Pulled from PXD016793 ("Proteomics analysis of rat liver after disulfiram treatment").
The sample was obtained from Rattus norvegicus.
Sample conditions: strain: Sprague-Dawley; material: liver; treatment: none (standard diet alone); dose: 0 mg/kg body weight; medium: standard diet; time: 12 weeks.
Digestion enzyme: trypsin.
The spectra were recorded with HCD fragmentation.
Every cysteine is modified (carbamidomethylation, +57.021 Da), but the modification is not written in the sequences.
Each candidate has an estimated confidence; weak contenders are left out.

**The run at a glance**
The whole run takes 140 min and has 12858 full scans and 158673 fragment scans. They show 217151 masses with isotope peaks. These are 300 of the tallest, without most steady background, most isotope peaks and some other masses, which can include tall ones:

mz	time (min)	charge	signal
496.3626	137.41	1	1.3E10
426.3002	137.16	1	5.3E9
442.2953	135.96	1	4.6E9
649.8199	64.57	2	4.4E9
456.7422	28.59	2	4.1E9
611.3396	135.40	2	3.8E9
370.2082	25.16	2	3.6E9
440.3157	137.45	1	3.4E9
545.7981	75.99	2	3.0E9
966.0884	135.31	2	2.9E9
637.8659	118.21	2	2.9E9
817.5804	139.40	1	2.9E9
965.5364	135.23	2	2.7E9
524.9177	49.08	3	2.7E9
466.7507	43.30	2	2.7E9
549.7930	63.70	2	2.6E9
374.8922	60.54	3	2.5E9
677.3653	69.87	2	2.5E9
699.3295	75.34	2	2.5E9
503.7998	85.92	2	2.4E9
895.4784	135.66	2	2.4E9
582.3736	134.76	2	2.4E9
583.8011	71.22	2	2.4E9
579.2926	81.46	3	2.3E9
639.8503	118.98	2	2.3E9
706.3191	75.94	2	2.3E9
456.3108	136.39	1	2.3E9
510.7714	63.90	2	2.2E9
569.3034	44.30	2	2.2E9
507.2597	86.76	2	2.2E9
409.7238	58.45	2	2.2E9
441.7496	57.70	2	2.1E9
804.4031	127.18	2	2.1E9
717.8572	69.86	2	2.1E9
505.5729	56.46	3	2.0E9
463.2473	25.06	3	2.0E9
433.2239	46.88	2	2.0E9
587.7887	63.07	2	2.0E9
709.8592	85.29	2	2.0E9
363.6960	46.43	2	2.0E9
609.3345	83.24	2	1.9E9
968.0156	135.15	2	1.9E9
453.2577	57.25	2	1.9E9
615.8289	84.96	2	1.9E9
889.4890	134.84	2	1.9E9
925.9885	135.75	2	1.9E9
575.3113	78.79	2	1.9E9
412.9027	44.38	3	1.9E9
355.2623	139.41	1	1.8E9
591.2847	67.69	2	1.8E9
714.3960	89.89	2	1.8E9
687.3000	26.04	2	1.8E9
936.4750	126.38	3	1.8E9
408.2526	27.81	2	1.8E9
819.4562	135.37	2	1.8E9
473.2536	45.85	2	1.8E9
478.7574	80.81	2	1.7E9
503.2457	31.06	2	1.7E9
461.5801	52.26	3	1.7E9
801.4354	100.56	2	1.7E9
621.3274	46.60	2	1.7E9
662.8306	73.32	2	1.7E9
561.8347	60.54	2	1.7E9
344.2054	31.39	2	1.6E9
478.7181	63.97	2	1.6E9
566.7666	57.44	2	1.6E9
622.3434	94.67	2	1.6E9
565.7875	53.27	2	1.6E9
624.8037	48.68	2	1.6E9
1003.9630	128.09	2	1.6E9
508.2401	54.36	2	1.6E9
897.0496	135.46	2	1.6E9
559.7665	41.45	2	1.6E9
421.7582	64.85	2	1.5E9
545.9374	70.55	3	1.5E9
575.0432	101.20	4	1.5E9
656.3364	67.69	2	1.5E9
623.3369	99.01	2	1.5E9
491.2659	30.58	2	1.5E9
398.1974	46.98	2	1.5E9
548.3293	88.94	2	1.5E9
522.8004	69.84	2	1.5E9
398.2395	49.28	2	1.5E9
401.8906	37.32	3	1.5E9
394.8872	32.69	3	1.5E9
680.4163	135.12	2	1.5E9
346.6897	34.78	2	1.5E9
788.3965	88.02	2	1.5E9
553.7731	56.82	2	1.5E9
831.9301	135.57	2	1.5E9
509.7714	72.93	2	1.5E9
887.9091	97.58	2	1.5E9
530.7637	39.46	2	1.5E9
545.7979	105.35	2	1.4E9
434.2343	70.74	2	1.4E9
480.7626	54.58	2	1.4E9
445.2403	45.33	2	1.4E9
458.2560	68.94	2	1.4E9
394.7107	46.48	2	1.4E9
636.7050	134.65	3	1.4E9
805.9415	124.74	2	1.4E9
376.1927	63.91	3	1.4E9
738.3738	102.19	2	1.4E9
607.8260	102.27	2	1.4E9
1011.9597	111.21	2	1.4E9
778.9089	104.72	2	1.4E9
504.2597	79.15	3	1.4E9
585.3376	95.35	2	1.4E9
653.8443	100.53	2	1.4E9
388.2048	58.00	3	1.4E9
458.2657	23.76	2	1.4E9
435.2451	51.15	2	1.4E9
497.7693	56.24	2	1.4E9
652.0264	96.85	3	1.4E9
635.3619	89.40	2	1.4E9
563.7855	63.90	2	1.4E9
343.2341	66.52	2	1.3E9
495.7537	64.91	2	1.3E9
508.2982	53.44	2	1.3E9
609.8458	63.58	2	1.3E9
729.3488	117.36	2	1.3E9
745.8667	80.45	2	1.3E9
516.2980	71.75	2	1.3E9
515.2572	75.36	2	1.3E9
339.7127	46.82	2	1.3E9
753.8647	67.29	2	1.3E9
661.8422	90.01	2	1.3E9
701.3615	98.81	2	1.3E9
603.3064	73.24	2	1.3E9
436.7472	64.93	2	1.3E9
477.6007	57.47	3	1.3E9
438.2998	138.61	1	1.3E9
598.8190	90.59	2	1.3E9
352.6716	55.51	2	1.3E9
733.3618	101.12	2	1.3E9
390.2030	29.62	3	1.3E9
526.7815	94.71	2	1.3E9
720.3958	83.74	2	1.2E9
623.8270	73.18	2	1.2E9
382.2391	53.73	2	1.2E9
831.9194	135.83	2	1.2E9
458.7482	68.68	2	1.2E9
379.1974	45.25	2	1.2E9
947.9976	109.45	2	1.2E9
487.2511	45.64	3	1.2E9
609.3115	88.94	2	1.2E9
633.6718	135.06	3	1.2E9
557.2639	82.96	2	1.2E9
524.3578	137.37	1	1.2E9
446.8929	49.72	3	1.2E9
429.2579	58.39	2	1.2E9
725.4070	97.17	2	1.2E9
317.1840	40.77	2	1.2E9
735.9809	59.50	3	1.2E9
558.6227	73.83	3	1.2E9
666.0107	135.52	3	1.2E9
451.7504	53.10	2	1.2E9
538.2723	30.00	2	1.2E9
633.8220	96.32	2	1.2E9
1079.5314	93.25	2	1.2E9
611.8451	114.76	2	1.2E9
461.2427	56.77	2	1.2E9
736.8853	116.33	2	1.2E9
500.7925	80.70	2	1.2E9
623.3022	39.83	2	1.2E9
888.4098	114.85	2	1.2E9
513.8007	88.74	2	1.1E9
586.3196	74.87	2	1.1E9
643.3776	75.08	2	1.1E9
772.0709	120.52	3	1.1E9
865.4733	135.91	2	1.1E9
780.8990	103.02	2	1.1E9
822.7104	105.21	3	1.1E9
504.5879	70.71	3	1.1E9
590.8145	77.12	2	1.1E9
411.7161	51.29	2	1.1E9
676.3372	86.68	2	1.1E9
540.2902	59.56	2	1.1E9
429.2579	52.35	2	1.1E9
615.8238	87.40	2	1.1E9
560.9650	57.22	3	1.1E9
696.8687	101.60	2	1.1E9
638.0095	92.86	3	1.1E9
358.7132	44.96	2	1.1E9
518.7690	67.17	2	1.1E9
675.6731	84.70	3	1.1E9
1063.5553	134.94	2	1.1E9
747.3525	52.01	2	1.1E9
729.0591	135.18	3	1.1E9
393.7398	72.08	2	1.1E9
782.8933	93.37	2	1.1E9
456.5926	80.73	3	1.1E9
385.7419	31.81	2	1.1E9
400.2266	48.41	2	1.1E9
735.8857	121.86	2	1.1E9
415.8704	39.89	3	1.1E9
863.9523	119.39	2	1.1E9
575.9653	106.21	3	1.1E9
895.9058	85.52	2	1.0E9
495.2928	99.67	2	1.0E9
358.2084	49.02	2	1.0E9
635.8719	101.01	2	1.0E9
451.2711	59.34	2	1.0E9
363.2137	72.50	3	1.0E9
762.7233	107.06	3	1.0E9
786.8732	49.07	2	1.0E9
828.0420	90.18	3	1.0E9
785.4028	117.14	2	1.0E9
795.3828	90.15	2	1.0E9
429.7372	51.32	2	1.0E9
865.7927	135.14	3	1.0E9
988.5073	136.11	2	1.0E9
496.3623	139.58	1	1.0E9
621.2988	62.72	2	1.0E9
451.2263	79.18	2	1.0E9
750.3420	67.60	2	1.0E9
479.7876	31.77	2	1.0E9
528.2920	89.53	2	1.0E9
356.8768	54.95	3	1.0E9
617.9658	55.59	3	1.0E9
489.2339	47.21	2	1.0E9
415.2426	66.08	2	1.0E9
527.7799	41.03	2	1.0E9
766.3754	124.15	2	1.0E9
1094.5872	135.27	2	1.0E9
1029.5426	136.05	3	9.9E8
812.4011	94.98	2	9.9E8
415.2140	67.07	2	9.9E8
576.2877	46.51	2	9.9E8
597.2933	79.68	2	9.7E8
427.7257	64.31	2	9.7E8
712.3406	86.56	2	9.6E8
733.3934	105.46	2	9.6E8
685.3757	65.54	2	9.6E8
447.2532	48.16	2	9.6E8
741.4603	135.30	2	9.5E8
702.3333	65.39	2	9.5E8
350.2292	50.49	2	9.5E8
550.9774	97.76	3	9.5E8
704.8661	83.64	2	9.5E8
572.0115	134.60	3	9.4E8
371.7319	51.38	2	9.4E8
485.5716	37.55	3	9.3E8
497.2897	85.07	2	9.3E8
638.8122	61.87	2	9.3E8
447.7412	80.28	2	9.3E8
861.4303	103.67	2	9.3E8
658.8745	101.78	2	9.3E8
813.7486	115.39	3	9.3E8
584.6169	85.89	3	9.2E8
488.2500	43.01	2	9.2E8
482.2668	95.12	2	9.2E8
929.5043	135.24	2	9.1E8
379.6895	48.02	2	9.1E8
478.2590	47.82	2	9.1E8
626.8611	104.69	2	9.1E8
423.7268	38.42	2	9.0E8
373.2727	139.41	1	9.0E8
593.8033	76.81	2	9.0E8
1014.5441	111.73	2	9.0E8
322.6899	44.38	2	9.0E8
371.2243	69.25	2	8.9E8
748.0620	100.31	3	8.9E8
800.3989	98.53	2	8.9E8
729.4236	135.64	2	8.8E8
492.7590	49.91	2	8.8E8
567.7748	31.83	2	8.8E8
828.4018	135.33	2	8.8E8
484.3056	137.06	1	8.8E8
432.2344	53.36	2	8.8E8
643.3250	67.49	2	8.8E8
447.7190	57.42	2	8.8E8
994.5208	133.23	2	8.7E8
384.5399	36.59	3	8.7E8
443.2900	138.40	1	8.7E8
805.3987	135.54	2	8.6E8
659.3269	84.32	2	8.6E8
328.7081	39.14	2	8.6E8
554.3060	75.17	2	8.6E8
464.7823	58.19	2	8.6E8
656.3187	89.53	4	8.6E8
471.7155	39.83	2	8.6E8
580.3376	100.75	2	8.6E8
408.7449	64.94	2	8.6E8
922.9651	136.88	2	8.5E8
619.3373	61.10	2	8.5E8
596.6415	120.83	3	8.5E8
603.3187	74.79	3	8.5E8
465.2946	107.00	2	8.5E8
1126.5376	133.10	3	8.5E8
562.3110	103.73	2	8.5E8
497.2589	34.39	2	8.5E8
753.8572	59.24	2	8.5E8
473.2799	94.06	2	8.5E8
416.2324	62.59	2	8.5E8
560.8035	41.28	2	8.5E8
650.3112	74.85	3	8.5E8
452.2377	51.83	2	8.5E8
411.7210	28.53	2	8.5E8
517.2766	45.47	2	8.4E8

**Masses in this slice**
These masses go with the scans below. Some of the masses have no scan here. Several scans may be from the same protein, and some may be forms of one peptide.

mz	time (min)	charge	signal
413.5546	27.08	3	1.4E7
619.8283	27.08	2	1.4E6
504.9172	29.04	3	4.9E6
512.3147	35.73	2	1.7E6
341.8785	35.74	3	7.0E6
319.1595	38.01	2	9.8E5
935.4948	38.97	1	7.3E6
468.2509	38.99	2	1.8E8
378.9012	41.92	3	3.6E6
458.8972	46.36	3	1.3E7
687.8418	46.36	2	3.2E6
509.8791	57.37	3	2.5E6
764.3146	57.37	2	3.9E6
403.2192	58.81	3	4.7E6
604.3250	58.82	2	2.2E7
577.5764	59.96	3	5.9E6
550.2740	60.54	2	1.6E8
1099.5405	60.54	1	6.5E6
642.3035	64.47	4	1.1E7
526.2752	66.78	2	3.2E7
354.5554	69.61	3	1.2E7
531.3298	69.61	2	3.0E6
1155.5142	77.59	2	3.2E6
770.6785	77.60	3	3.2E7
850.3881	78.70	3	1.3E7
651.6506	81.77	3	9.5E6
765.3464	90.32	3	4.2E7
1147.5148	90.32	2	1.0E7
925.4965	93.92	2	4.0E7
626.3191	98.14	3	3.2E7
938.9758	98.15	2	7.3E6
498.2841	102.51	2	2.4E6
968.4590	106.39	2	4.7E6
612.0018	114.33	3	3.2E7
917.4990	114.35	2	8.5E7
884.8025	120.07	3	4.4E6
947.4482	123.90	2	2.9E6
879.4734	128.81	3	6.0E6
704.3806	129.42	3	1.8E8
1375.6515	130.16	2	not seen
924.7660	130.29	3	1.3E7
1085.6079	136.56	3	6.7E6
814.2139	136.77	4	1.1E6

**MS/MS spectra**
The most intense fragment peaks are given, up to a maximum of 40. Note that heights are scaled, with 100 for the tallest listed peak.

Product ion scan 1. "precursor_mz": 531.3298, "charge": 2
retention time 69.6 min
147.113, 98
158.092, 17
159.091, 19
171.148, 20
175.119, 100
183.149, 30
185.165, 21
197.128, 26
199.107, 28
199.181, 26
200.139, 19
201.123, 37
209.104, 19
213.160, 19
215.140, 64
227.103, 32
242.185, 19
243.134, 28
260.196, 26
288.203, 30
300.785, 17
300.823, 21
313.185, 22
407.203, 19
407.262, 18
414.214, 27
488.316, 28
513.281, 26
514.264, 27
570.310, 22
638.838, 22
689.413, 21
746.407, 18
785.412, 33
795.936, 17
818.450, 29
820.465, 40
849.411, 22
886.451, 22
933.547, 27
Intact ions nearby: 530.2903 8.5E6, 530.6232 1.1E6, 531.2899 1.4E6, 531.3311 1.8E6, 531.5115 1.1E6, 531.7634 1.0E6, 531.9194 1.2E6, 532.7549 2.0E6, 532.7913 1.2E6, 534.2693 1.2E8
Peptide matches:
#1 KLYHLFLK - near certain
Matched peaks:
ion	m/z
y1	147.113
y6	820.465
y7	933.547
y2	260.196
b2	242.185
y3	407.262

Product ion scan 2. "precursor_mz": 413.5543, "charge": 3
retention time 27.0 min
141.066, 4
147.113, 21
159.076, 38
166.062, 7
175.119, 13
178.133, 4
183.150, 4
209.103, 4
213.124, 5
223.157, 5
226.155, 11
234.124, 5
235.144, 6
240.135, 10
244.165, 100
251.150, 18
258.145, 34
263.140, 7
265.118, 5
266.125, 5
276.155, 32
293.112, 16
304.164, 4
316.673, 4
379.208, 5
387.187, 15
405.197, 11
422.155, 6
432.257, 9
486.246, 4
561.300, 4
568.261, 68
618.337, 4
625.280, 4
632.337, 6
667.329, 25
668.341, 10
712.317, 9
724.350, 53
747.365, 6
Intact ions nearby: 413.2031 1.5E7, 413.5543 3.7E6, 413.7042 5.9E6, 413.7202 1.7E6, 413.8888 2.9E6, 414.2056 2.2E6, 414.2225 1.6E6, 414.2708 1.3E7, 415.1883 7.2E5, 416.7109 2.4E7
Peptide matches:
#1 LHQLDAEKER - very likely
Matched peaks:
ion	m/z
b2	251.150
y1	175.119
y3	432.257
y5	632.337
y6	747.365
a2	223.157
b3	379.208
y5(2+)	316.673
y2	304.164
y4	561.300
y8-17(2+)	486.246
Probably mixed in: TGVYEEK, 2+, precursor 413.20. Ions: y1 147.113, b2 159.076, b3 258.145, y2 276.155, y3 405.197, y4 568.261, y5 667.329, y6 724.350

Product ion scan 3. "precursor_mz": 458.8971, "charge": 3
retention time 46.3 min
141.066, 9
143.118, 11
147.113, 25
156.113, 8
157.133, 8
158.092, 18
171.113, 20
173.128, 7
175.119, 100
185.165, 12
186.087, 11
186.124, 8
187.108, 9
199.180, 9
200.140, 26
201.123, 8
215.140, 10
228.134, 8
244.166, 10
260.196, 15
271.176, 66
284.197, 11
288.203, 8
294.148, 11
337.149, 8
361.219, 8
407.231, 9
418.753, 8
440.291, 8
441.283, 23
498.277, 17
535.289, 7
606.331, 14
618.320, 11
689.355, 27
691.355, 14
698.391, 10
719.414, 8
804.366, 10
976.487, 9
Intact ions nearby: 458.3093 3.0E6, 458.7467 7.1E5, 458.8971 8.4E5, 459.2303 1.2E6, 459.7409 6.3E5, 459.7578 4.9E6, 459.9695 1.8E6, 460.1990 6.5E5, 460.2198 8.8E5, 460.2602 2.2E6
Peptide matches:
#1 ANNVDYTVHSVR - near certain
Matched peaks:
ion	m/z
y1	175.119
a2	158.092
y4	498.277
b2	186.087
y6	698.391
y8	976.487
y3	361.219
Probably mixed in: QAIAQLM[+15.9949]K, 2+, precursor 459.76. Ions: y1 147.113, y2 294.148, y3 407.231, y4 535.289, y5 606.331, y6 719.414

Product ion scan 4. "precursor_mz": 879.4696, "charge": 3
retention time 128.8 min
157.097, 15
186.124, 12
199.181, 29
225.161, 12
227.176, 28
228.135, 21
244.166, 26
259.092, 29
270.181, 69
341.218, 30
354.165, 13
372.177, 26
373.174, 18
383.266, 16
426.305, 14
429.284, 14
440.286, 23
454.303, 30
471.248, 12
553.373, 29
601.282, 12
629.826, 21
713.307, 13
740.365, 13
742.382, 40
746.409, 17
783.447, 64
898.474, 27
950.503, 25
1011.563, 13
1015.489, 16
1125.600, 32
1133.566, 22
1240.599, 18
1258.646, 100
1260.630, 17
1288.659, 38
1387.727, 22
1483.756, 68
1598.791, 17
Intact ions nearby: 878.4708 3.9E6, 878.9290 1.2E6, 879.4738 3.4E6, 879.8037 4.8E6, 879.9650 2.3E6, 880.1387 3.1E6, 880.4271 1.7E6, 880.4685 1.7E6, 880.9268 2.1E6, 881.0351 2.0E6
Peptide matches:
#1 GVLIAVLDTGVDPGAPGMQVTTDGKPK - very likely
Matched peaks:
ion	m/z
y12	1258.646
b3	270.181
y15	1483.756
y15(2+)	742.382
b5	454.303
LI-28 internal	199.181
b6	553.373
LI internal	227.176
y2	244.166
QV internal	228.135
y12(2+)	629.826
DTGV internal	373.174
y7	746.409
y16	1598.791
b4	383.266
b2	157.097
y4	429.284
a5	426.305
GK internal	186.124

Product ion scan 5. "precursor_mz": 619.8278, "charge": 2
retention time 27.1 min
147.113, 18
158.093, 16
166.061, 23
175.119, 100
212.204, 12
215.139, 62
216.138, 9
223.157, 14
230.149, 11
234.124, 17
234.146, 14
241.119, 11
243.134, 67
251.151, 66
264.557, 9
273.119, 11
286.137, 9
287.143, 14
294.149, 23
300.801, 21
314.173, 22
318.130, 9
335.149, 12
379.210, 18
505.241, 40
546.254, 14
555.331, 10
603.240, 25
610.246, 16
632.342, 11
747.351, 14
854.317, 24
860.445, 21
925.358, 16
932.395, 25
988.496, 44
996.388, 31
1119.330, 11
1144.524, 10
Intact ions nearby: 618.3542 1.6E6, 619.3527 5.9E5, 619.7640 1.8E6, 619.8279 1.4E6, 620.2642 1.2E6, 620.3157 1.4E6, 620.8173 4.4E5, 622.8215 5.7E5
Same neutral mass as scan 2, at another charge and at about the same time. Recurring here: that scan's b2, b3, y1, y5 and y6.
Peptide matches:
#1 LHQLDAEKER - near certain
Matched peaks:
ion	m/z
y1	175.119
b2	251.151
y8	988.496
y7	860.445
b3	379.210
y1-17	158.093
a2	223.157
y6	747.351
y5	632.342

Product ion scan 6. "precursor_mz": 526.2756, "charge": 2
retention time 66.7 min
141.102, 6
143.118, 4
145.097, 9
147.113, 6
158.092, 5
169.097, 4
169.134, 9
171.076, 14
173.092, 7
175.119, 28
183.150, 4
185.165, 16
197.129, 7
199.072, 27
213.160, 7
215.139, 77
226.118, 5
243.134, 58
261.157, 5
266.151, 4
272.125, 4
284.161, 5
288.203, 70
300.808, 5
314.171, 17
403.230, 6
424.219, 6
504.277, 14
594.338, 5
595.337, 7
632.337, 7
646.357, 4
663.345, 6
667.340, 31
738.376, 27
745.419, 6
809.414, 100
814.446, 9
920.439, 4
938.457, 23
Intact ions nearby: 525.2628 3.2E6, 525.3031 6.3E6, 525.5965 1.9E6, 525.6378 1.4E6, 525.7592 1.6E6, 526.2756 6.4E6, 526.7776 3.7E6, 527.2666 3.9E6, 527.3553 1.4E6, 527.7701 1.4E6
Peptide matches:
#1 LEAAYTDLR - near certain
Matched peaks:
ion	m/z
y7	809.414
a2	215.139
y2	288.203
b2	243.134
y5	667.340
y1	175.119
y6	738.376
y8	938.457
b3	314.171
y4	504.277
y3	403.230
y1-17	158.092
y8-18	920.439
EAA internal	272.125

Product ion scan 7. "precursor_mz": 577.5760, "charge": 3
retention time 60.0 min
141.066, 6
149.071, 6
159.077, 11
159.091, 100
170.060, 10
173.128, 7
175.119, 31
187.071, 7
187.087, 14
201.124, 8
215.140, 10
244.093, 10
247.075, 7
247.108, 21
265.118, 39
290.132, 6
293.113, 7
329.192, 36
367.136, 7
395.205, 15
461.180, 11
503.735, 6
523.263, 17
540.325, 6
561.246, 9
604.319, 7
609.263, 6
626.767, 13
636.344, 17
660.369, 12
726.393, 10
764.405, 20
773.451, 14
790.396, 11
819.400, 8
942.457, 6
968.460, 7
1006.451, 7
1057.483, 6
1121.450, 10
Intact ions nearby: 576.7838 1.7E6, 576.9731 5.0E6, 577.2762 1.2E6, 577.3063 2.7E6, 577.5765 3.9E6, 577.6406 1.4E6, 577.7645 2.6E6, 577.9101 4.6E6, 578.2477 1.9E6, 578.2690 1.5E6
Peptide matches:
#1 EYWMDSEGEM[+15.9949]KPGR - near certain
Matched peaks:
ion	m/z
imm W	159.091
a2	265.118
y3	329.192
y1	175.119
y11(2+)	626.767
EG-28 internal	159.077
y7	790.396
b3-18	461.180
y10(2+)	561.246
y9	1006.451
EG internal	187.071
y5	604.319
MD internal	247.075
b2	293.113
y5-64	540.325
y9-64	942.457
y10-64	1057.483
y9(2+)	503.735

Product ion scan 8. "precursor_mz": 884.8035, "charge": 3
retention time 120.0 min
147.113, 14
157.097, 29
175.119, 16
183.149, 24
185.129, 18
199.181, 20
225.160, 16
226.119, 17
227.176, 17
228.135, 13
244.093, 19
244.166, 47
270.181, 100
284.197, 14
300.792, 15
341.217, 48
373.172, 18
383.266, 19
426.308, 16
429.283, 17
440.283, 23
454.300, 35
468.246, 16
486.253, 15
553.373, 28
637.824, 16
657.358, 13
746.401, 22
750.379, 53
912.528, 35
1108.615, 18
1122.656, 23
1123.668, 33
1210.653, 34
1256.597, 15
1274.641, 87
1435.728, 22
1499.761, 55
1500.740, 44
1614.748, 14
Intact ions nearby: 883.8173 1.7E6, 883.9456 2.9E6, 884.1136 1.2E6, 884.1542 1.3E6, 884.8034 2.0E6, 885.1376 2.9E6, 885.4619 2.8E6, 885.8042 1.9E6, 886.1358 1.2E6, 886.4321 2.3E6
Compared with scan 4, the neutral mass is about 16.00 Da heavier. Shared peaks include that scan's b2, b3, b4, b5, b6, y2, y4 and y7. Shifted by that mass, divided by the ion's charge: scan 4's y12 to 1274.641, y12(2+) to 637.824, y15 to 1499.761, y15(2+) to 750.379.
Peptide matches:
#1 GVLIAVLDTGVDPGAPGM[+15.9949]QVTTDGKPK - very likely
Matched peaks:
ion	m/z
b3	270.181
y12	1274.641
y15	1499.761
y15(2+)	750.379
y2	244.166
b5	454.300
b2	157.097
b6	553.373
y7	746.401
LI-28 internal	199.181
b4	383.266
IA internal	185.129
DTGV internal	373.172
PGA internal	226.119
y4	429.283
LI internal	227.176
a5	426.308
y12(2+)	637.824
y1	147.113
IAV internal	284.197
QV internal	228.135

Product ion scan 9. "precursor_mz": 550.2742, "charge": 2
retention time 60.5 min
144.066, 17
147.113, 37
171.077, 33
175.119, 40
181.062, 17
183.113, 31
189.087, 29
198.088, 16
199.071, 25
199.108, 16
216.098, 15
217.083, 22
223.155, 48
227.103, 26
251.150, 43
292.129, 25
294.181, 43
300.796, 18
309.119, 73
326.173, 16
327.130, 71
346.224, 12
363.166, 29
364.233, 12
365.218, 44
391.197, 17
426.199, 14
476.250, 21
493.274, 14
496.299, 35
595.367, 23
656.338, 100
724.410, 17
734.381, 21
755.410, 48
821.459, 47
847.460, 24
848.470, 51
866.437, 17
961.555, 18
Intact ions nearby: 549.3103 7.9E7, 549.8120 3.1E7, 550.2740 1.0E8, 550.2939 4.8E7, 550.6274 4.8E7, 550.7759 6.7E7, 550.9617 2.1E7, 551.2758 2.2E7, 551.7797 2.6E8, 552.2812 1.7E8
Peptide matches:
#1 ESQVYQAFK - near certain
Matched peaks:
ion	m/z
y5	656.338
b3-18	327.130
y6	755.410
y3	365.218
y2	294.181
y1	147.113
YQA internal	363.166
a2	189.087
b2-18	199.071
b2	217.083
y4-17	476.250
y7-17	866.437
QVY internal	391.197
y4	493.274
b4-18	426.199
Probably mixed in: DTGKTPVEPEVAIHR, 3+, precursor 550.29. Ions: y1 175.119, y4 496.299, y5 595.367, y6 724.410, y7 821.459

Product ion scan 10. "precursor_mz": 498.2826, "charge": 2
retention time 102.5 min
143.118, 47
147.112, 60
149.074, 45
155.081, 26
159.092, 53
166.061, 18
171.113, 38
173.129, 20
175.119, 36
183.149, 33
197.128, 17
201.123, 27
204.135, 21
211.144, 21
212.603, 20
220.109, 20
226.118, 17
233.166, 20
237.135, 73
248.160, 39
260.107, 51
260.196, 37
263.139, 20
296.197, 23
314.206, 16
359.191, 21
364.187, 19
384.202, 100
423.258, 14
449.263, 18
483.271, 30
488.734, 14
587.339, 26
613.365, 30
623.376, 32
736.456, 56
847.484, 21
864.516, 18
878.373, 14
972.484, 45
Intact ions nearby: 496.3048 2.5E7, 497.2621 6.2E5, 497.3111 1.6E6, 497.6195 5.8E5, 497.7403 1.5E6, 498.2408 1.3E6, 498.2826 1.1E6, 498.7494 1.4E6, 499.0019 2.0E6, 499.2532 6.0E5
Peptide matches:
#1 MQLSLYIK - near certain
Matched peaks:
ion	m/z
y1	147.112
y6	736.456
b2	260.107
y2	260.196
y5	623.376
LSL-18 internal	296.197
y7-17	847.484
SLY internal	364.187
y7	864.516
LSL internal	314.206
y3	423.258

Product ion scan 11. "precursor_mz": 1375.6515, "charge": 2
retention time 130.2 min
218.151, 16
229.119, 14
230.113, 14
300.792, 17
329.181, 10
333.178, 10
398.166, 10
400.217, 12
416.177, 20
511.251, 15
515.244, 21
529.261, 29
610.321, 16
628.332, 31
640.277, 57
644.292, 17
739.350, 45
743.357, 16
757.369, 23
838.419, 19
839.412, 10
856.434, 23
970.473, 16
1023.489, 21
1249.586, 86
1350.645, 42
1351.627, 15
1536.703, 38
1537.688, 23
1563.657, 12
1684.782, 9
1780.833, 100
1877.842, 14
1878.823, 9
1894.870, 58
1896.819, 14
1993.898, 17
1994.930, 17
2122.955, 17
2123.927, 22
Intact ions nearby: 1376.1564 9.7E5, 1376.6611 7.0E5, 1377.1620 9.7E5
Peptide matches:
#1 IDATQVEVNPFGETPEGQVVCFDAK - near certain
Matched peaks:
ion	m/z
y16	1780.833
y11	1249.586
y17	1894.870
y5	640.277
y6	739.350
y12	1350.645
y14	1536.703
b6	628.332
b5	529.261
b7	757.369
b8	856.434
y9	1023.489
DATQ internal	416.177
y7	838.419
y18	1993.898
y19	2122.955
b19-17	1994.930
b6-18	610.321
y2	218.151
b9	970.473
b5-18	511.251
b2	229.119
y17-17	1877.842
TQ internal	230.113
ATQV internal	400.217
b8-17	839.412
y3	333.178
TQV internal	329.181

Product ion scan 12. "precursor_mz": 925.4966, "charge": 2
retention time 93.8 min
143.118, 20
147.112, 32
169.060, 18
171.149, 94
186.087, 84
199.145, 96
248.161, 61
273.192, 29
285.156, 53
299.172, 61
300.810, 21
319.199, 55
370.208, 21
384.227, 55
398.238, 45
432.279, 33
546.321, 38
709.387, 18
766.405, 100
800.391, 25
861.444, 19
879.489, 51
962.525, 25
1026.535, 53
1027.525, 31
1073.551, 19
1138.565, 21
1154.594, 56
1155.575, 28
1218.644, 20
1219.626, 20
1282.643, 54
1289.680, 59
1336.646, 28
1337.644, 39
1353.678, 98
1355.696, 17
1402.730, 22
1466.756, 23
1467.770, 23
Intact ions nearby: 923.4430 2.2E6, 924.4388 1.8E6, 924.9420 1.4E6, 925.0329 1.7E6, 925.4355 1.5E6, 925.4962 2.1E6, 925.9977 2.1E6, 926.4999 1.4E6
Peptide matches:
#1 VVGQLAQQM[+15.9949]IGYNLATK - near certain
Matched peaks:
ion	m/z
y7	766.405
y12	1353.678
b2	199.145
a2	171.149
GQ internal	186.087
GQL internal	299.172
y2	248.161
y12-64	1289.680
y10	1154.594
y3	319.199
b4	384.227
y11	1282.643
VGQ internal	285.156
y9	1026.535
y8	879.489
VGQL internal	398.238
y12-17 M+1	1337.644
y5	546.321
y4	432.279
y1	147.112
y12-17	1336.646
y9-64	962.525
y13 M+1	1467.770
y13	1466.756
GQLA internal	370.208
y11-64	1218.644
y6	709.387

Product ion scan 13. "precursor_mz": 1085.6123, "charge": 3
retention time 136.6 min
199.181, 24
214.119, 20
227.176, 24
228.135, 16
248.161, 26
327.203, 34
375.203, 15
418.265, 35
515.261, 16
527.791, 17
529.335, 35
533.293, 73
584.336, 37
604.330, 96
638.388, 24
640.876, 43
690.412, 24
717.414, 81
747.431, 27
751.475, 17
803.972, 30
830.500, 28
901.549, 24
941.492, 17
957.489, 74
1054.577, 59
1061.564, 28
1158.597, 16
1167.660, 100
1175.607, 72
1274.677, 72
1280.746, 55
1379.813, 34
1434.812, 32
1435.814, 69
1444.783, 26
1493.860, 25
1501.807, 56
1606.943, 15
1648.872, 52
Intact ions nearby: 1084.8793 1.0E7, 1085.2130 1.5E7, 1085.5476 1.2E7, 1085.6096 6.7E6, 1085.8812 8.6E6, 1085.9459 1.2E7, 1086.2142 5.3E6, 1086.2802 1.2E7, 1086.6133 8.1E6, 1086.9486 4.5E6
Peptide matches:
#1 LLTSDPKVEAILVNIFGGIVNCAIIAN[+0.9840]GITK - near certain
Matched peaks:
ion	m/z
b11	1167.660
y6	604.330
y7	717.414
y5	533.293
y12	1274.677
y11	1175.607
b10	1054.577
y15	1501.807
b12	1280.746
y16	1648.872
b12(2+)	640.876
b11(2+)	584.336
y4	418.265
LVN internal	327.203
b13	1379.813
b15(2+)	803.972
y10	1061.564
y8	830.500
b14(2+)	747.431
y2	248.161
y14	1444.783
b14	1493.860
b13(2+)	690.412
a2	199.181
b2	227.176
PKVEAI internal	638.388
VN internal	214.119
b10(2+)	527.791
NI internal	228.135
b15	1606.943
NIF internal	375.203

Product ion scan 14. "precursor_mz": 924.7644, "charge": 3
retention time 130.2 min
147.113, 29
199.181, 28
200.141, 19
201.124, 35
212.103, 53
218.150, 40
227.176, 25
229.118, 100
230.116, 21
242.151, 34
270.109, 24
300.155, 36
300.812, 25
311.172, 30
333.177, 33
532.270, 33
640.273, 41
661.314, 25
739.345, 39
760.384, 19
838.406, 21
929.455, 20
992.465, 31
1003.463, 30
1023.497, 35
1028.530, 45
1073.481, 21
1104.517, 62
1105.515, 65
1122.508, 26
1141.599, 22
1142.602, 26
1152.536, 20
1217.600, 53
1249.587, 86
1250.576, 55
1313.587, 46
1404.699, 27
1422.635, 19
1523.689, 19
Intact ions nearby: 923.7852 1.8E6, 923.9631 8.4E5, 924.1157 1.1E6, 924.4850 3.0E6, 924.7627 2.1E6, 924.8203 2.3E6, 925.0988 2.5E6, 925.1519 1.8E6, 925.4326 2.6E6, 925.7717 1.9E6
Relative to scan 11, the neutral mass is about 21.98 Da heavier. The peaks in common include scan 11's b2, y2, y3, y5, y6, y7, y9 and y11.
Peptide matches:
#1 IDATQVEVNPFGETPEGQVVCFDAK + a sodium ion in place of a proton (+21.982 Da) (site open) - very likely
Matched peaks:
ion	m/z
b2	229.118
y11	1249.587
NP internal	212.103
y5	640.273
y2	218.150
y6	739.345
b3	300.155
y9	1023.497
a2	201.124
y3	333.177
VNP internal	311.172
y1	147.113
y20(2+)	1122.508
y7	838.406
y10	1152.536
b13	1422.635
y2-18	200.141
b14	1523.689

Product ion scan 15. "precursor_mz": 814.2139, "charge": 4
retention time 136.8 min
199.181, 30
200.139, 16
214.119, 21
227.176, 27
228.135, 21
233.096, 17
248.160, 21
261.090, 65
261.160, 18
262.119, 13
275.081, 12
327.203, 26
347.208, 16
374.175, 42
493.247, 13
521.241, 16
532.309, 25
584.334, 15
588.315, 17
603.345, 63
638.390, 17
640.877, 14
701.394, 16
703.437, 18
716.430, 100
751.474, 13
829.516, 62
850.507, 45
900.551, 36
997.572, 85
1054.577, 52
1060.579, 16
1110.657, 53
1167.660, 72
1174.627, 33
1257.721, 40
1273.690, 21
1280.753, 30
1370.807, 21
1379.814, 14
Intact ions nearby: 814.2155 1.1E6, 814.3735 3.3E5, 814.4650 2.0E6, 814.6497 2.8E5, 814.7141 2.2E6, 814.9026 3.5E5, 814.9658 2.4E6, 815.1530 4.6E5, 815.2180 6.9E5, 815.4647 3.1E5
Against scan 13, this peptide measures about 0.99 Da lighter. Shared peaks include scan 13's b2, b10, b11, b11(2+), b12, b12(2+), b13 and y2. Moved by the same mass: that scan's y5 to 532.309, y6 to 603.345, y7 to 716.430, y8 to 829.516, y10 to 1060.579.
Peptide matches:
#1 LLTSDPKVEAILVNIFGGIVNCAIIANGITK - very likely
Matched peaks:
ion	m/z
y7	716.430
b11	1167.660
y6	603.345
y8	829.516
b10	1054.577
y9	900.551
y11	1174.627
a2	199.181
b12	1280.753
b2	227.176
LVN internal	327.203
y5	532.309
y12	1273.690
NI internal	228.135
VN internal	214.119
y2	248.160
IF internal	261.160
PKVEAI internal	638.390
y10	1060.579
NI-28 internal	200.139
b11(2+)	584.334
b12(2+)	640.877
b13	1379.814
FGG internal	262.119
NC internal	275.081

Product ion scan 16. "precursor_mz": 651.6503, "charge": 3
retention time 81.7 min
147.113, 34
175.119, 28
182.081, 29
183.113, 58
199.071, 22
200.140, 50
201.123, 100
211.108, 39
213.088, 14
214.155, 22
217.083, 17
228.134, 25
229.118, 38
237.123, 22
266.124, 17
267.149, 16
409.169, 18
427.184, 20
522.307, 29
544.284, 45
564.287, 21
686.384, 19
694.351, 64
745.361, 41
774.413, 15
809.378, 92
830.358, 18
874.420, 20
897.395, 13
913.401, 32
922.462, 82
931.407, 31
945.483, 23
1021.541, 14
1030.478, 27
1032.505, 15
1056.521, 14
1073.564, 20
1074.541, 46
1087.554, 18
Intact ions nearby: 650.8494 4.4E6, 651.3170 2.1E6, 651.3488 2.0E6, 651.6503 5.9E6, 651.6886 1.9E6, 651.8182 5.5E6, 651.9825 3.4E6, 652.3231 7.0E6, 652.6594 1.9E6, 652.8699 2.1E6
Peptide matches:
#1 KSQNEQDTVLDGDFTVR with an M+1 precursor - very likely
Matched peaks:
ion	m/z
y7	809.378
y8	922.462
y6	694.351
b8-18	913.401
b8	931.407
y4	522.307
y1	175.119
b9	1030.478
b7	830.358
y9	1021.541

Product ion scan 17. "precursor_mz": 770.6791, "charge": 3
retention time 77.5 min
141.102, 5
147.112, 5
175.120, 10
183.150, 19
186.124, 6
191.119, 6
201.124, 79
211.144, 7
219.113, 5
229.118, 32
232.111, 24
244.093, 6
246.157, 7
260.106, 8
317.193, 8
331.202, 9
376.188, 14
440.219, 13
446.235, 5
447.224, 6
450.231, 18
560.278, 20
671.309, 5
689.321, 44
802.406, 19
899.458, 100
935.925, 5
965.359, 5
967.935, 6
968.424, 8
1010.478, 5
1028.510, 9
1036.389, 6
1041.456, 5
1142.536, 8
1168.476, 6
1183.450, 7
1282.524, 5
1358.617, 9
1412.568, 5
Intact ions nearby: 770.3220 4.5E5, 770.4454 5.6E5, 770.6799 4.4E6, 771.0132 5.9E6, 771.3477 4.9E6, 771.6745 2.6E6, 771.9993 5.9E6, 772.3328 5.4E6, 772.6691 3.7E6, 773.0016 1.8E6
Peptide matches:
#1 DIFAM[+15.9949]DDKSENEPIENEAAR - near certain
Matched peaks:
ion	m/z
y8	899.458
a2	201.124
y6	689.321
b2	229.118
y5	560.278
y7	802.406
PI-28 internal	183.150
y8(2+)	450.231
b3	376.188
y1	175.120
y12	1358.617
y10	1142.536
y3	317.193
y2	246.157
PI internal	211.144
FA-28 internal	191.119
b10	1168.476
b4	447.224
EN internal	244.093
y6-18	671.309
FA internal	219.113
b11	1282.524
y4	446.235
y18(2+)	1041.456

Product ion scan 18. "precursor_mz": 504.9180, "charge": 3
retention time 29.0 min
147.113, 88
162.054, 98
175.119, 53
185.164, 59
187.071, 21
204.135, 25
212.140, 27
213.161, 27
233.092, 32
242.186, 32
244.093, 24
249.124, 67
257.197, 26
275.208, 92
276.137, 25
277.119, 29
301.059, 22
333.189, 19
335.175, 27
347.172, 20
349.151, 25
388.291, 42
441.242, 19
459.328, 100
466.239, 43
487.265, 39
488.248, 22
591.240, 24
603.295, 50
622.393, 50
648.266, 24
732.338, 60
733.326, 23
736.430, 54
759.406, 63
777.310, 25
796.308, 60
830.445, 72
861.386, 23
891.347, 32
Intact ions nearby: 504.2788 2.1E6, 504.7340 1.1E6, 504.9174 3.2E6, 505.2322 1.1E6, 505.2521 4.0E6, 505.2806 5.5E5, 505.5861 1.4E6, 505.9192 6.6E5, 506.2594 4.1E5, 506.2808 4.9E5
Peptide matches:
#1 M[+15.9949]KAEDGENYAIKK - near certain
Matched peaks:
ion	m/z
y4	459.328
y2	275.208
y1	147.113
y6	736.430
y5	622.393
y3	388.291
b8	891.347
b2-64	212.140
y2-18	257.197
b2	276.137
b7	777.310
NYA internal	349.151
b5	591.240
b6	648.266
b3	347.172

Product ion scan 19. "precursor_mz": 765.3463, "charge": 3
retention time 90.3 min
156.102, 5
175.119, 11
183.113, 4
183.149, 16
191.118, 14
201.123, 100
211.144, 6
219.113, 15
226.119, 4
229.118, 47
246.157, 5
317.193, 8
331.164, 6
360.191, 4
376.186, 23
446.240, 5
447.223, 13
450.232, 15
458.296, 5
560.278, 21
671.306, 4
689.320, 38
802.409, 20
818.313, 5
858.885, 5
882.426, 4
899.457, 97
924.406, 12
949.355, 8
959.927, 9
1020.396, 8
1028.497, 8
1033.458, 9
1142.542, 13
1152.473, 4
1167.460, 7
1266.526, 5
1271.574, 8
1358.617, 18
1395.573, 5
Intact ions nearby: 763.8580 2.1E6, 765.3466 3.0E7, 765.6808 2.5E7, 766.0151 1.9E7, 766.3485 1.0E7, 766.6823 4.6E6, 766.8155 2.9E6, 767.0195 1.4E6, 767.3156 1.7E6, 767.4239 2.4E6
Relative to scan 17, this peptide measures about 16.00 Da lighter. The peaks in common include that scan's y4, y5, y6, y7, y8, y8(2+), y10 and y12. Moved by the same mass, divided by the ion's charge: that scan's b11 to 1266.526, y18(2+) to 1033.458.
Peptide matches:
#1 DIFAMDDKSENEPIENEAAR - near certain
Matched peaks:
ion	m/z
a2	201.123
y8	899.457
b2	229.118
y6	689.320
b3	376.186
y5	560.278
y7	802.409
y12	1358.617
PI-28 internal	183.149
y8(2+)	450.232
FA internal	219.113
FA-28 internal	191.118
b4	447.223
y10	1142.542
y16(2+)	924.406
y1	175.119
y17(2+)	959.927
y18(2+)	1033.458
y9	1028.497
y3	317.193
y11	1271.574
PI internal	211.144
b12	1395.573
y4	446.240
y15(2+)	858.885
y2	246.157
b11	1266.526
y8-17	882.426
y6-18	671.306

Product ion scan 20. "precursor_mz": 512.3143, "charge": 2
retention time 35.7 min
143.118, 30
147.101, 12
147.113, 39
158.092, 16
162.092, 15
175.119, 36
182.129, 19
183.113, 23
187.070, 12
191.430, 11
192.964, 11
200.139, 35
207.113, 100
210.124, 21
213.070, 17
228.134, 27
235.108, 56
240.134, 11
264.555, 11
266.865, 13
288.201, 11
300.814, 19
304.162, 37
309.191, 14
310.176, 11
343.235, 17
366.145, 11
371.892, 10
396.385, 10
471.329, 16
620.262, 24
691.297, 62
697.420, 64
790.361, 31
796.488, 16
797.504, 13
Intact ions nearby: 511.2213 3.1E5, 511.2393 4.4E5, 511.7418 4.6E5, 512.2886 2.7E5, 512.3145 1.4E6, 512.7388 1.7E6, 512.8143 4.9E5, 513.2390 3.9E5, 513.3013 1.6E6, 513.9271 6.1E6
Peptide matches:
#1 QVVPEKPVK - near certain
Matched peaks:
ion	m/z
y6	697.420
y1	147.113
a2	200.139
b2	228.134
b2-18	210.124
y3	343.235
y7	796.488
y4	471.329
b3-18	309.191
b3-17	310.176

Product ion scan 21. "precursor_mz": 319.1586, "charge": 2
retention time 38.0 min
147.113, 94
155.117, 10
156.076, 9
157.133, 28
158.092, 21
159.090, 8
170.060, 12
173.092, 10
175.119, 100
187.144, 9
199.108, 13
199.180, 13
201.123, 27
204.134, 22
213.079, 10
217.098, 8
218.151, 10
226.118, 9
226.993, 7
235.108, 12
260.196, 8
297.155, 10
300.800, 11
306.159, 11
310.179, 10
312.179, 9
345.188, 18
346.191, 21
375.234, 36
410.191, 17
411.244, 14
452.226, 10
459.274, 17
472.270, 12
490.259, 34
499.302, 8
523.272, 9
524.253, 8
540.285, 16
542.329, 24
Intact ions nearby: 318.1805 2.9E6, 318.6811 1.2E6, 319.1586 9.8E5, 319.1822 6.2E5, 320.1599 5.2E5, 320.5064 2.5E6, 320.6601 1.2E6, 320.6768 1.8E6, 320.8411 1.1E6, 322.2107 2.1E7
Peptide matches: no reliable match

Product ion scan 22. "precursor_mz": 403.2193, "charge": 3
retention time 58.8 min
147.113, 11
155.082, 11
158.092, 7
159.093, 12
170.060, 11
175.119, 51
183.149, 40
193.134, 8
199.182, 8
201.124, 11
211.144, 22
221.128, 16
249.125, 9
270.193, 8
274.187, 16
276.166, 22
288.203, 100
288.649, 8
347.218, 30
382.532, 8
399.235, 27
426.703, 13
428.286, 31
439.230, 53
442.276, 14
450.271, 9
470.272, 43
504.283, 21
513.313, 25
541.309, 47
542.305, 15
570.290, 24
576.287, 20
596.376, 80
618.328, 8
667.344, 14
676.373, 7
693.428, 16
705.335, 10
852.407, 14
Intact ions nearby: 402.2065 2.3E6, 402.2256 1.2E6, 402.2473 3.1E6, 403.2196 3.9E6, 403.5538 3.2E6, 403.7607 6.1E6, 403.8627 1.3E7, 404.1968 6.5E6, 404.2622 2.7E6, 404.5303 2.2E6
Relative to scan 6, the neutral mass is about 156.10 Da heavier. The peaks in common include that scan's y1, y2 and y5. Shifted by that mass: that scan's b2 to 399.235 (b3 here), b3 to 470.272 (b4 here).
Peptide matches:
#1 RLEAAYTDLR - near certain
Matched peaks:
ion	m/z
y2	288.203
y1	175.119
b5	541.309
b4	470.272
b3	399.235
a5	513.313
a4	442.276
y5	667.344
b2	270.193
y1-17	158.092

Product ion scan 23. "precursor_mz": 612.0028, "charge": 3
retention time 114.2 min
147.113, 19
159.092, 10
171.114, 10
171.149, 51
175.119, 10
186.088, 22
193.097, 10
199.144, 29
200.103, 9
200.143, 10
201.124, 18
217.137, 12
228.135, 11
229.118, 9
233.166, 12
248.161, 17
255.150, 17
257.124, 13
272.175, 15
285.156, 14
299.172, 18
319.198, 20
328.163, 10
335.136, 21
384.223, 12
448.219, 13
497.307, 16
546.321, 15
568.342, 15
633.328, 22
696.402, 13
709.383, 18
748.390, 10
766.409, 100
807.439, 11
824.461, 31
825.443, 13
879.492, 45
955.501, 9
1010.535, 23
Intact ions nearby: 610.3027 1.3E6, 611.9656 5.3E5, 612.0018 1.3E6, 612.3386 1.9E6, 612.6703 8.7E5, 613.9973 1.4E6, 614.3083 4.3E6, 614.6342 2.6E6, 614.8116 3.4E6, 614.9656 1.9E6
Relative to scan 12, this peptide measures about 15.99 Da lighter. The peaks in common include scan 12's b4, y1, y2, y3, y5, y6, y7 and y8. Shifted by that mass: that scan's y9 to 1010.535.
Peptide matches:
#1 VVGQLAQQMIGYNLATK - near certain
Matched peaks:
ion	m/z
y7	766.409
a2	171.149
y8	879.492
b8	824.461
b2	199.144
y9	1010.535
GQ internal	186.088
GYN internal	335.136
y3	319.198
y1	147.113
GQL internal	299.172
y6	709.383
y2	248.161
b5	497.307
b6	568.342
y5	546.321
VGQ internal	285.156
IGYN internal	448.219
b7	696.402
QQ internal	257.124
b4	384.223
b8-17	807.439
NL internal	228.135
IG internal	171.114
y7-18	748.390
AQQ internal	328.163
AQ internal	200.103
b9	955.501

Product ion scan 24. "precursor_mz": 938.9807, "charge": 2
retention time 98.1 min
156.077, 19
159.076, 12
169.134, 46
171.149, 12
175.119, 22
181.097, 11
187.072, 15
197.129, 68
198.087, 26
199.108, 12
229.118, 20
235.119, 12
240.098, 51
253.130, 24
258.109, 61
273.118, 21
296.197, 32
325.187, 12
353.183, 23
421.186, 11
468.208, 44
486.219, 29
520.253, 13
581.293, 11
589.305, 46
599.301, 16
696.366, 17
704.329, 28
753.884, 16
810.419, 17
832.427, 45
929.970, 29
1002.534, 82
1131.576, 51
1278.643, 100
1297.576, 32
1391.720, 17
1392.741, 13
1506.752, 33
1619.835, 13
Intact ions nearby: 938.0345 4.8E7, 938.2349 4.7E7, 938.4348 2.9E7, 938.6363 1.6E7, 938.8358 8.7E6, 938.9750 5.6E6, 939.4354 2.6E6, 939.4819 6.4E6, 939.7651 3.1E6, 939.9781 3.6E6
Peptide matches:
#1 EQIDIFEGIKDSQAQR - very likely
Matched peaks:
ion	m/z
y11	1278.643
y9	1002.534
b2	258.109
y10	1131.576
b2-18	240.098
y5	589.305
y7	832.427
b4-18	468.208
y13	1506.752
b4	486.219
precursor-18(2+)	929.970
y6	704.329
b3-18	353.183
y1	175.119
ID internal	229.118
y12(2+)	696.366
y12	1391.720
y14(2+)	810.419
b5	599.301
y13(2+)	753.884
EG internal	187.072
y14	1619.835
EG-28 internal	159.076
b5-18	581.293

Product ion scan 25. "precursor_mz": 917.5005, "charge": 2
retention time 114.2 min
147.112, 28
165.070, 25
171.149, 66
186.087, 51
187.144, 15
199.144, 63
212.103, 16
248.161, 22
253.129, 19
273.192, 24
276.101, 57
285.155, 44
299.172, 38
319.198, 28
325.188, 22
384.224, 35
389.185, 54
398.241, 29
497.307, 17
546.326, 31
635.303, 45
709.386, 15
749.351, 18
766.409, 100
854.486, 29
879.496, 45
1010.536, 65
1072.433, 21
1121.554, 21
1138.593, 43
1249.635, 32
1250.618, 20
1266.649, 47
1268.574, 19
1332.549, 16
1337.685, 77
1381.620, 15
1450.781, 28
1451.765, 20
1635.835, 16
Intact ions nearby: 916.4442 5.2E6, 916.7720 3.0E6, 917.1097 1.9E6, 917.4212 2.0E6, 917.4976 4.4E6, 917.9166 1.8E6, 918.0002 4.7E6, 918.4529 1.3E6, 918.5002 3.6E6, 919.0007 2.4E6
Same neutral mass as scan 23, at another charge and at about the same time. Shared peaks include that scan's y1, y2, y3, y5, y6, y7, y8 and y9.
Peptide matches:
#1 VVGQLAQQMIGYNLATK - near certain
Matched peaks:
ion	m/z
y7	766.409
y12	1337.685
a2	171.149
y9	1010.536
b2	199.144
GQ internal	186.087
y11	1266.649
y8	879.496
VGQ internal	285.155
y10	1138.593
GQL internal	299.172
b4	384.224
y11-17	1249.635
y5	546.326
VGQL internal	398.241
y3	319.198
y13	1450.781
y1	147.112
y2	248.161
y10-17	1121.554
b5	497.307
y15	1635.835
y6	709.386
Probably mixed in: M[+15.9949]QLIM[+15.9949]LCYNPDFEK, 2+, precursor 917.42. Ions: b2 276.101, b3 389.185, y5 635.303, y6 749.351, y8 1072.433

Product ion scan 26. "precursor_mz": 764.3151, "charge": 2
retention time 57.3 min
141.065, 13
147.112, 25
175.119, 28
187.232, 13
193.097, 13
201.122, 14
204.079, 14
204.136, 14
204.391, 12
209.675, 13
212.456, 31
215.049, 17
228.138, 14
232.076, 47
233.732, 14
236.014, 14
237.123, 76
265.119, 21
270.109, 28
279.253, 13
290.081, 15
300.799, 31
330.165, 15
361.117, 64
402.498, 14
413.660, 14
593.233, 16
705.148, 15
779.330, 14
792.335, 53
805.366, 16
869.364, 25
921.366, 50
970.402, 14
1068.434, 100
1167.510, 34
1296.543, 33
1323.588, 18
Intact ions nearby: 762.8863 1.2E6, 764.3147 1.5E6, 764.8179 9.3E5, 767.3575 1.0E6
Peptide matches:
#1 ACEVFEAQECER - near certain
Matched peaks:
ion	m/z
y8	1068.434
b3	361.117
y6	792.335
y7	921.366
b2	232.076
y9	1167.510
y10	1296.543
y1	175.119
y4	593.233
CE internal	290.081
a2	204.079

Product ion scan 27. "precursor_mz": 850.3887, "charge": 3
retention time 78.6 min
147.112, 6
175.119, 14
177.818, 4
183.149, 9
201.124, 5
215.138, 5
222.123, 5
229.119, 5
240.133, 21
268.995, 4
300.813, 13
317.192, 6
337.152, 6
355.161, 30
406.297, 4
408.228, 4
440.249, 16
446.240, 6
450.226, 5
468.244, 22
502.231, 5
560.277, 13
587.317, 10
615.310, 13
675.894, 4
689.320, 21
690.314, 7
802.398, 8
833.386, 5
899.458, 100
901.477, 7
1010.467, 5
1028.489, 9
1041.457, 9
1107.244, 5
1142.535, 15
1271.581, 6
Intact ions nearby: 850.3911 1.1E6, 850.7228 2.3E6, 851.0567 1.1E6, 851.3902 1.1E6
Relative to scan 17, this peptide measures about 239.13 Da heavier. The peaks in common include that scan's y4, y5, y6, y7, y8, y8(2+), y10 and y18(2+). Shifted by that mass: that scan's b2 to 468.244 (b4 here), b3 to 615.310 (b5 here).
Peptide matches:
#1 [-17.0265]-QKDIFAM[+15.9949]DDKSENEPIENEAAR - near certain
Matched peaks:
ion	m/z
y8	899.458
b3	355.161
b4	468.244
b2	240.133
y6	689.320
a4	440.249
y10	1142.535
y1	175.119
b5	615.310
y5	560.277
a5	587.317
y18(2+)	1041.457
y9	1028.489
y7	802.398
b3-18	337.152
y3	317.192
y11	1271.581
y4	446.240
b7	833.386
b2-18	222.123
DI internal	229.119
y8(2+)	450.226
DI-28 internal	201.124

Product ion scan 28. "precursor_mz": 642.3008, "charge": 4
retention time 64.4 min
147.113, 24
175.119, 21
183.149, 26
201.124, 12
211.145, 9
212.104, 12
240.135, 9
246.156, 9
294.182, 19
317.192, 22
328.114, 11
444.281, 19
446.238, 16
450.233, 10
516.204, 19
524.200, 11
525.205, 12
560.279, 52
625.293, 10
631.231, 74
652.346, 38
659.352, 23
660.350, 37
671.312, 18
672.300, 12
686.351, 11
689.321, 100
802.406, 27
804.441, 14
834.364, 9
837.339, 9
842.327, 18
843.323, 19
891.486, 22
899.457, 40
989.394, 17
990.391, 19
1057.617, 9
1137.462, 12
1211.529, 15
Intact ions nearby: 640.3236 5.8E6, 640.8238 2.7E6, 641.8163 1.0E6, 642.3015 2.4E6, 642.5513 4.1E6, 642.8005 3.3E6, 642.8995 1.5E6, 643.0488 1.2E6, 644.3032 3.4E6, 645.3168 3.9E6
Relative to scan 27, the neutral mass is about 17.03 Da heavier. Shared peaks include that scan's y1, y3, y4, y5, y6, y7, y8 and y8(2+).
Peptide matches:
#1 QKDIFAM[+15.9949]DDKSENEPIENEAAR - very likely
Matched peaks:
ion	m/z
y6	689.321
y5	560.279
y8	899.457
y7	802.406
PI-28 internal	183.149
y3	317.192
y1	175.119
y6-18	671.312
y4	446.238
y6-17	672.300
b6-17	686.351
y8(2+)	450.233
b14(2+)	834.364
y2	246.156
PI internal	211.145
b2-17	240.135

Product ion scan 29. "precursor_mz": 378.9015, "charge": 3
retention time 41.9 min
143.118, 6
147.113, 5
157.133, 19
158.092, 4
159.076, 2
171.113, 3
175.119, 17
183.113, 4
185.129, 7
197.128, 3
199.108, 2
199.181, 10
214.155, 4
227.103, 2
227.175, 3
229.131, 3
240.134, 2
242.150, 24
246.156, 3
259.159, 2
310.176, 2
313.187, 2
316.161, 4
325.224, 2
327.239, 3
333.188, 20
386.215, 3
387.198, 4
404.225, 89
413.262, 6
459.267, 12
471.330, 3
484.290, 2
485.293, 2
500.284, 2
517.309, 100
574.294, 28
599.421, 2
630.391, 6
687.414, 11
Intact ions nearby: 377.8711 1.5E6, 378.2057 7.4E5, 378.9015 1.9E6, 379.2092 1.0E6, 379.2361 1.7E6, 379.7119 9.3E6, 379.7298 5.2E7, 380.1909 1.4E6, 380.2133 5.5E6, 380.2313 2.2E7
Peptide matches:
#1 [-17.0265]-QVVPEKPVKK - very likely
Matched peaks:
ion	m/z
y7(2+)	413.262
y1	147.113
a2	183.113
y4	471.330
b3	310.176
y5	599.421

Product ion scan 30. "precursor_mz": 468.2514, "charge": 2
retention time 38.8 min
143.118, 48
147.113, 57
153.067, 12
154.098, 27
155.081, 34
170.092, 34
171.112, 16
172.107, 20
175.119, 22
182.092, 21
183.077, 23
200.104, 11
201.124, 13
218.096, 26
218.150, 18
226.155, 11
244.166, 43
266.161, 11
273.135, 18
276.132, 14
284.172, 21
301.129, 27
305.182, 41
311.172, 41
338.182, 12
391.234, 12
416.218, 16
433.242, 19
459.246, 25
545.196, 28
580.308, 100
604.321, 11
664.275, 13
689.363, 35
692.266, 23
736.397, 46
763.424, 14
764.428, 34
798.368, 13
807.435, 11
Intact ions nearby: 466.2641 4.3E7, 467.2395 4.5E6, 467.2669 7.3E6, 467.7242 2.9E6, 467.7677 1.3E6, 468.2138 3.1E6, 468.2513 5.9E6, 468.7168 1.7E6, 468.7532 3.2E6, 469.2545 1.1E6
Peptide matches:
#1 QAGVFQSAK - near certain
Matched peaks:
ion	m/z
y5	580.308
y1	147.113
y7	736.397
y3	305.182
precursor-18(2+)	459.246
b2-17	183.077
b2-18	182.092
a2	172.107
y4	433.242
y2	218.150
y4-17	416.218
FQ internal	276.132
y2-17	201.124
b4-18	338.182
b2	200.104
y8	807.435

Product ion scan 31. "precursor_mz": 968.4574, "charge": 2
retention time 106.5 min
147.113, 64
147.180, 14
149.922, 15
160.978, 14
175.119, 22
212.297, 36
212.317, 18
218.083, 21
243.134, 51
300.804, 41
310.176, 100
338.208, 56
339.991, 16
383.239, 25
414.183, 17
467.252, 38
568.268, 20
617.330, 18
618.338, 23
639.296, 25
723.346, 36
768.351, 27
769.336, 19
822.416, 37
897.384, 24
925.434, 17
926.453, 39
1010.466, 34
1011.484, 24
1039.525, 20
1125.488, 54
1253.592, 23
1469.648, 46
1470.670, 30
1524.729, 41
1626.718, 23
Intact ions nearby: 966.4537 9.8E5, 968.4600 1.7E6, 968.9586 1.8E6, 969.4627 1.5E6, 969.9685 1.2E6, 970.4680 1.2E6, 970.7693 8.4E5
Peptide matches:
#1 [-17.0265]-QILESEKDLEEAEEYK - near certain
Matched peaks:
ion	m/z
y2	310.176
y1	147.113
b3	338.208
y9	1125.488
LE internal	243.134
y12	1469.648
b8	926.453
b4	467.252
y8	1010.466
y6	768.351
y5	639.296
y7	897.384
b14	1626.718
y10	1253.592
b9	1039.525
y4	568.268

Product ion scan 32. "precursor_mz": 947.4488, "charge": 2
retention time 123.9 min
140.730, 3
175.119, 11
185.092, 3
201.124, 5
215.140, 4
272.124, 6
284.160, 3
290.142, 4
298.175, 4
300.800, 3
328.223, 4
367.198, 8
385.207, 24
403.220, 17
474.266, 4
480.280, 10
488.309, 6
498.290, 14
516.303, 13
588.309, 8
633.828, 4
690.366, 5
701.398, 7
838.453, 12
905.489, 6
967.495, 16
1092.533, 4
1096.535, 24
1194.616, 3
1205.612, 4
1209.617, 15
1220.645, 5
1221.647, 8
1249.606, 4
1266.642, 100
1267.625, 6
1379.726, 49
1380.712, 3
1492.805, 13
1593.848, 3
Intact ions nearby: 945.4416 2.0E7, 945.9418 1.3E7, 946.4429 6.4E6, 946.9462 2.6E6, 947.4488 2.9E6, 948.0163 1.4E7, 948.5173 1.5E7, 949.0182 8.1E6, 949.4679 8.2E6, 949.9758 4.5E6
Peptide matches: no peptide assigned
Seems to contain ions of: ISTTLIGLEEHLNALDR, 2+, precursor 948.02. Ions: y1 175.119, b2 201.124, b4 403.220, y4 474.266, b5 516.303, y5 588.309, y6 701.398, y7 838.453, y8 967.495, y9 1096.535, y10 1209.617, y11 1266.642, y12 1379.726, b14 1492.805

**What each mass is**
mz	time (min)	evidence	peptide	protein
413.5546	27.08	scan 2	LHQLDAEKER	Tpp2
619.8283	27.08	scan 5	LHQLDAEKER	Tpp2
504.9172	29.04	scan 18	M[+15.9949]KAEDGENYAIKK	Tbca
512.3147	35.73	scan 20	QVVPEKPVK	Sub1
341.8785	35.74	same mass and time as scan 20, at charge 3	QVVPEKPVK	Sub1
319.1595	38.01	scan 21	not assigned	-
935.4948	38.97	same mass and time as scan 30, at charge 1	QAGVFQSAK	Cox6c2
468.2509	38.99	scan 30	QAGVFQSAK	Cox6c2
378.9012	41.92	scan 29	[-17.0265]-QVVPEKPVKK	Sub1
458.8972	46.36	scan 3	ANNVDYTVHSVR	Tpp2
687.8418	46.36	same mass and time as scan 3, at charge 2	ANNVDYTVHSVR	Tpp2
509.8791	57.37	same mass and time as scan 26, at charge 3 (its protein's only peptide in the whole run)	ACEVFEAQECER	Pstpip2 (rests on one peptide)
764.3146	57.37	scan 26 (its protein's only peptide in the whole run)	ACEVFEAQECER	Pstpip2 (rests on one peptide)
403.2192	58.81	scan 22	RLEAAYTDLR	Tbca
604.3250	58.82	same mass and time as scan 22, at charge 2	RLEAAYTDLR	Tbca
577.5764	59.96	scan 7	EYWMDSEGEM[+15.9949]KPGR	Sub1
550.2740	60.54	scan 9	ESQVYQAFK	Suclg2
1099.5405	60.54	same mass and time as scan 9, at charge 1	ESQVYQAFK	Suclg2
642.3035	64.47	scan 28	QKDIFAM[+15.9949]DDKSENEPIENEAAR	Suclg2
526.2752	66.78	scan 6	LEAAYTDLR	Tbca
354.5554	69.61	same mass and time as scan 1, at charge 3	KLYHLFLK	Suclg2
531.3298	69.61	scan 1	KLYHLFLK	Suclg2
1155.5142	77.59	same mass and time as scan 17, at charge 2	DIFAM[+15.9949]DDKSENEPIENEAAR	Suclg2
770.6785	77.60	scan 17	DIFAM[+15.9949]DDKSENEPIENEAAR	Suclg2
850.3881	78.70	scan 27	[-17.0265]-QKDIFAM[+15.9949]DDKSENEPIENEAAR	Suclg2
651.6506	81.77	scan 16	KSQNEQDTVLDGDFTVR with an M+1 precursor	Itih4
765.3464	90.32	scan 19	DIFAMDDKSENEPIENEAAR	Suclg2
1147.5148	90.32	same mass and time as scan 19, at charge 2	DIFAMDDKSENEPIENEAAR	Suclg2
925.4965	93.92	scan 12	VVGQLAQQM[+15.9949]IGYNLATK	Suclg2
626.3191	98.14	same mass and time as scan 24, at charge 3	EQIDIFEGIKDSQAQR	Suclg2
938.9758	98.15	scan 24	EQIDIFEGIKDSQAQR	Suclg2
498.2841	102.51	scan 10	MQLSLYIK	Scarb1
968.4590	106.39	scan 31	[-17.0265]-QILESEKDLEEAEEYK	Tbca
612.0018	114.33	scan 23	VVGQLAQQMIGYNLATK	Suclg2
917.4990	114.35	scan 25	VVGQLAQQMIGYNLATK	Suclg2
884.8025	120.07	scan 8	GVLIAVLDTGVDPGAPGM[+15.9949]QVTTDGKPK	Tpp2
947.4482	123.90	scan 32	not assigned	-
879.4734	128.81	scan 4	GVLIAVLDTGVDPGAPGMQVTTDGKPK	Tpp2
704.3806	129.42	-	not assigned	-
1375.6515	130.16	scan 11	IDATQVEVNPFGETPEGQVVCFDAK	Suclg2
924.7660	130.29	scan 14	IDATQVEVNPFGETPEGQVVCFDAK + a sodium ion in place of a proton (+21.982 Da) (site open)	Suclg2
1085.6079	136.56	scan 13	LLTSDPKVEAILVNIFGGIVNCAIIAN[+0.9840]GITK	Suclg2
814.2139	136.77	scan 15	LLTSDPKVEAILVNIFGGIVNCAIIANGITK	Suclg2

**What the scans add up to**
- Scans 1, 9, 11, 12, 13, 14, 15, 17, 19, 23, 24, 25, 27 and 28: 8 peptides of Succinate--CoA ligase [GDP-forming] subunit beta, mitochondrial (Suclg2, A0A8I6AHY6). These scans cover residues 122-138, 201-216, 237-269, 280-301 and 349-388 of its 442 residues.
- Scans 2, 3, 4, 5 and 8: 3 peptides of Tripeptidyl-peptidase 2 (Tpp2, Q64560). These scans cover residues 37-63, 468-479 and 1060-1069 of its 1249 residues.
- Scans 6, 18, 22 and 31: 4 peptides of Tubulin-specific chaperone A (Tbca, Q6PEC1). These scans cover residues 40-52 and 70-95 of its 108 residues.
- Scans 7, 20 and 29: 3 peptides of Activated RNA polymerase II transcriptional coactivator p15 (Sub1, Q63396). These scans cover residues 30-39 and 87-100 of its 127 residues.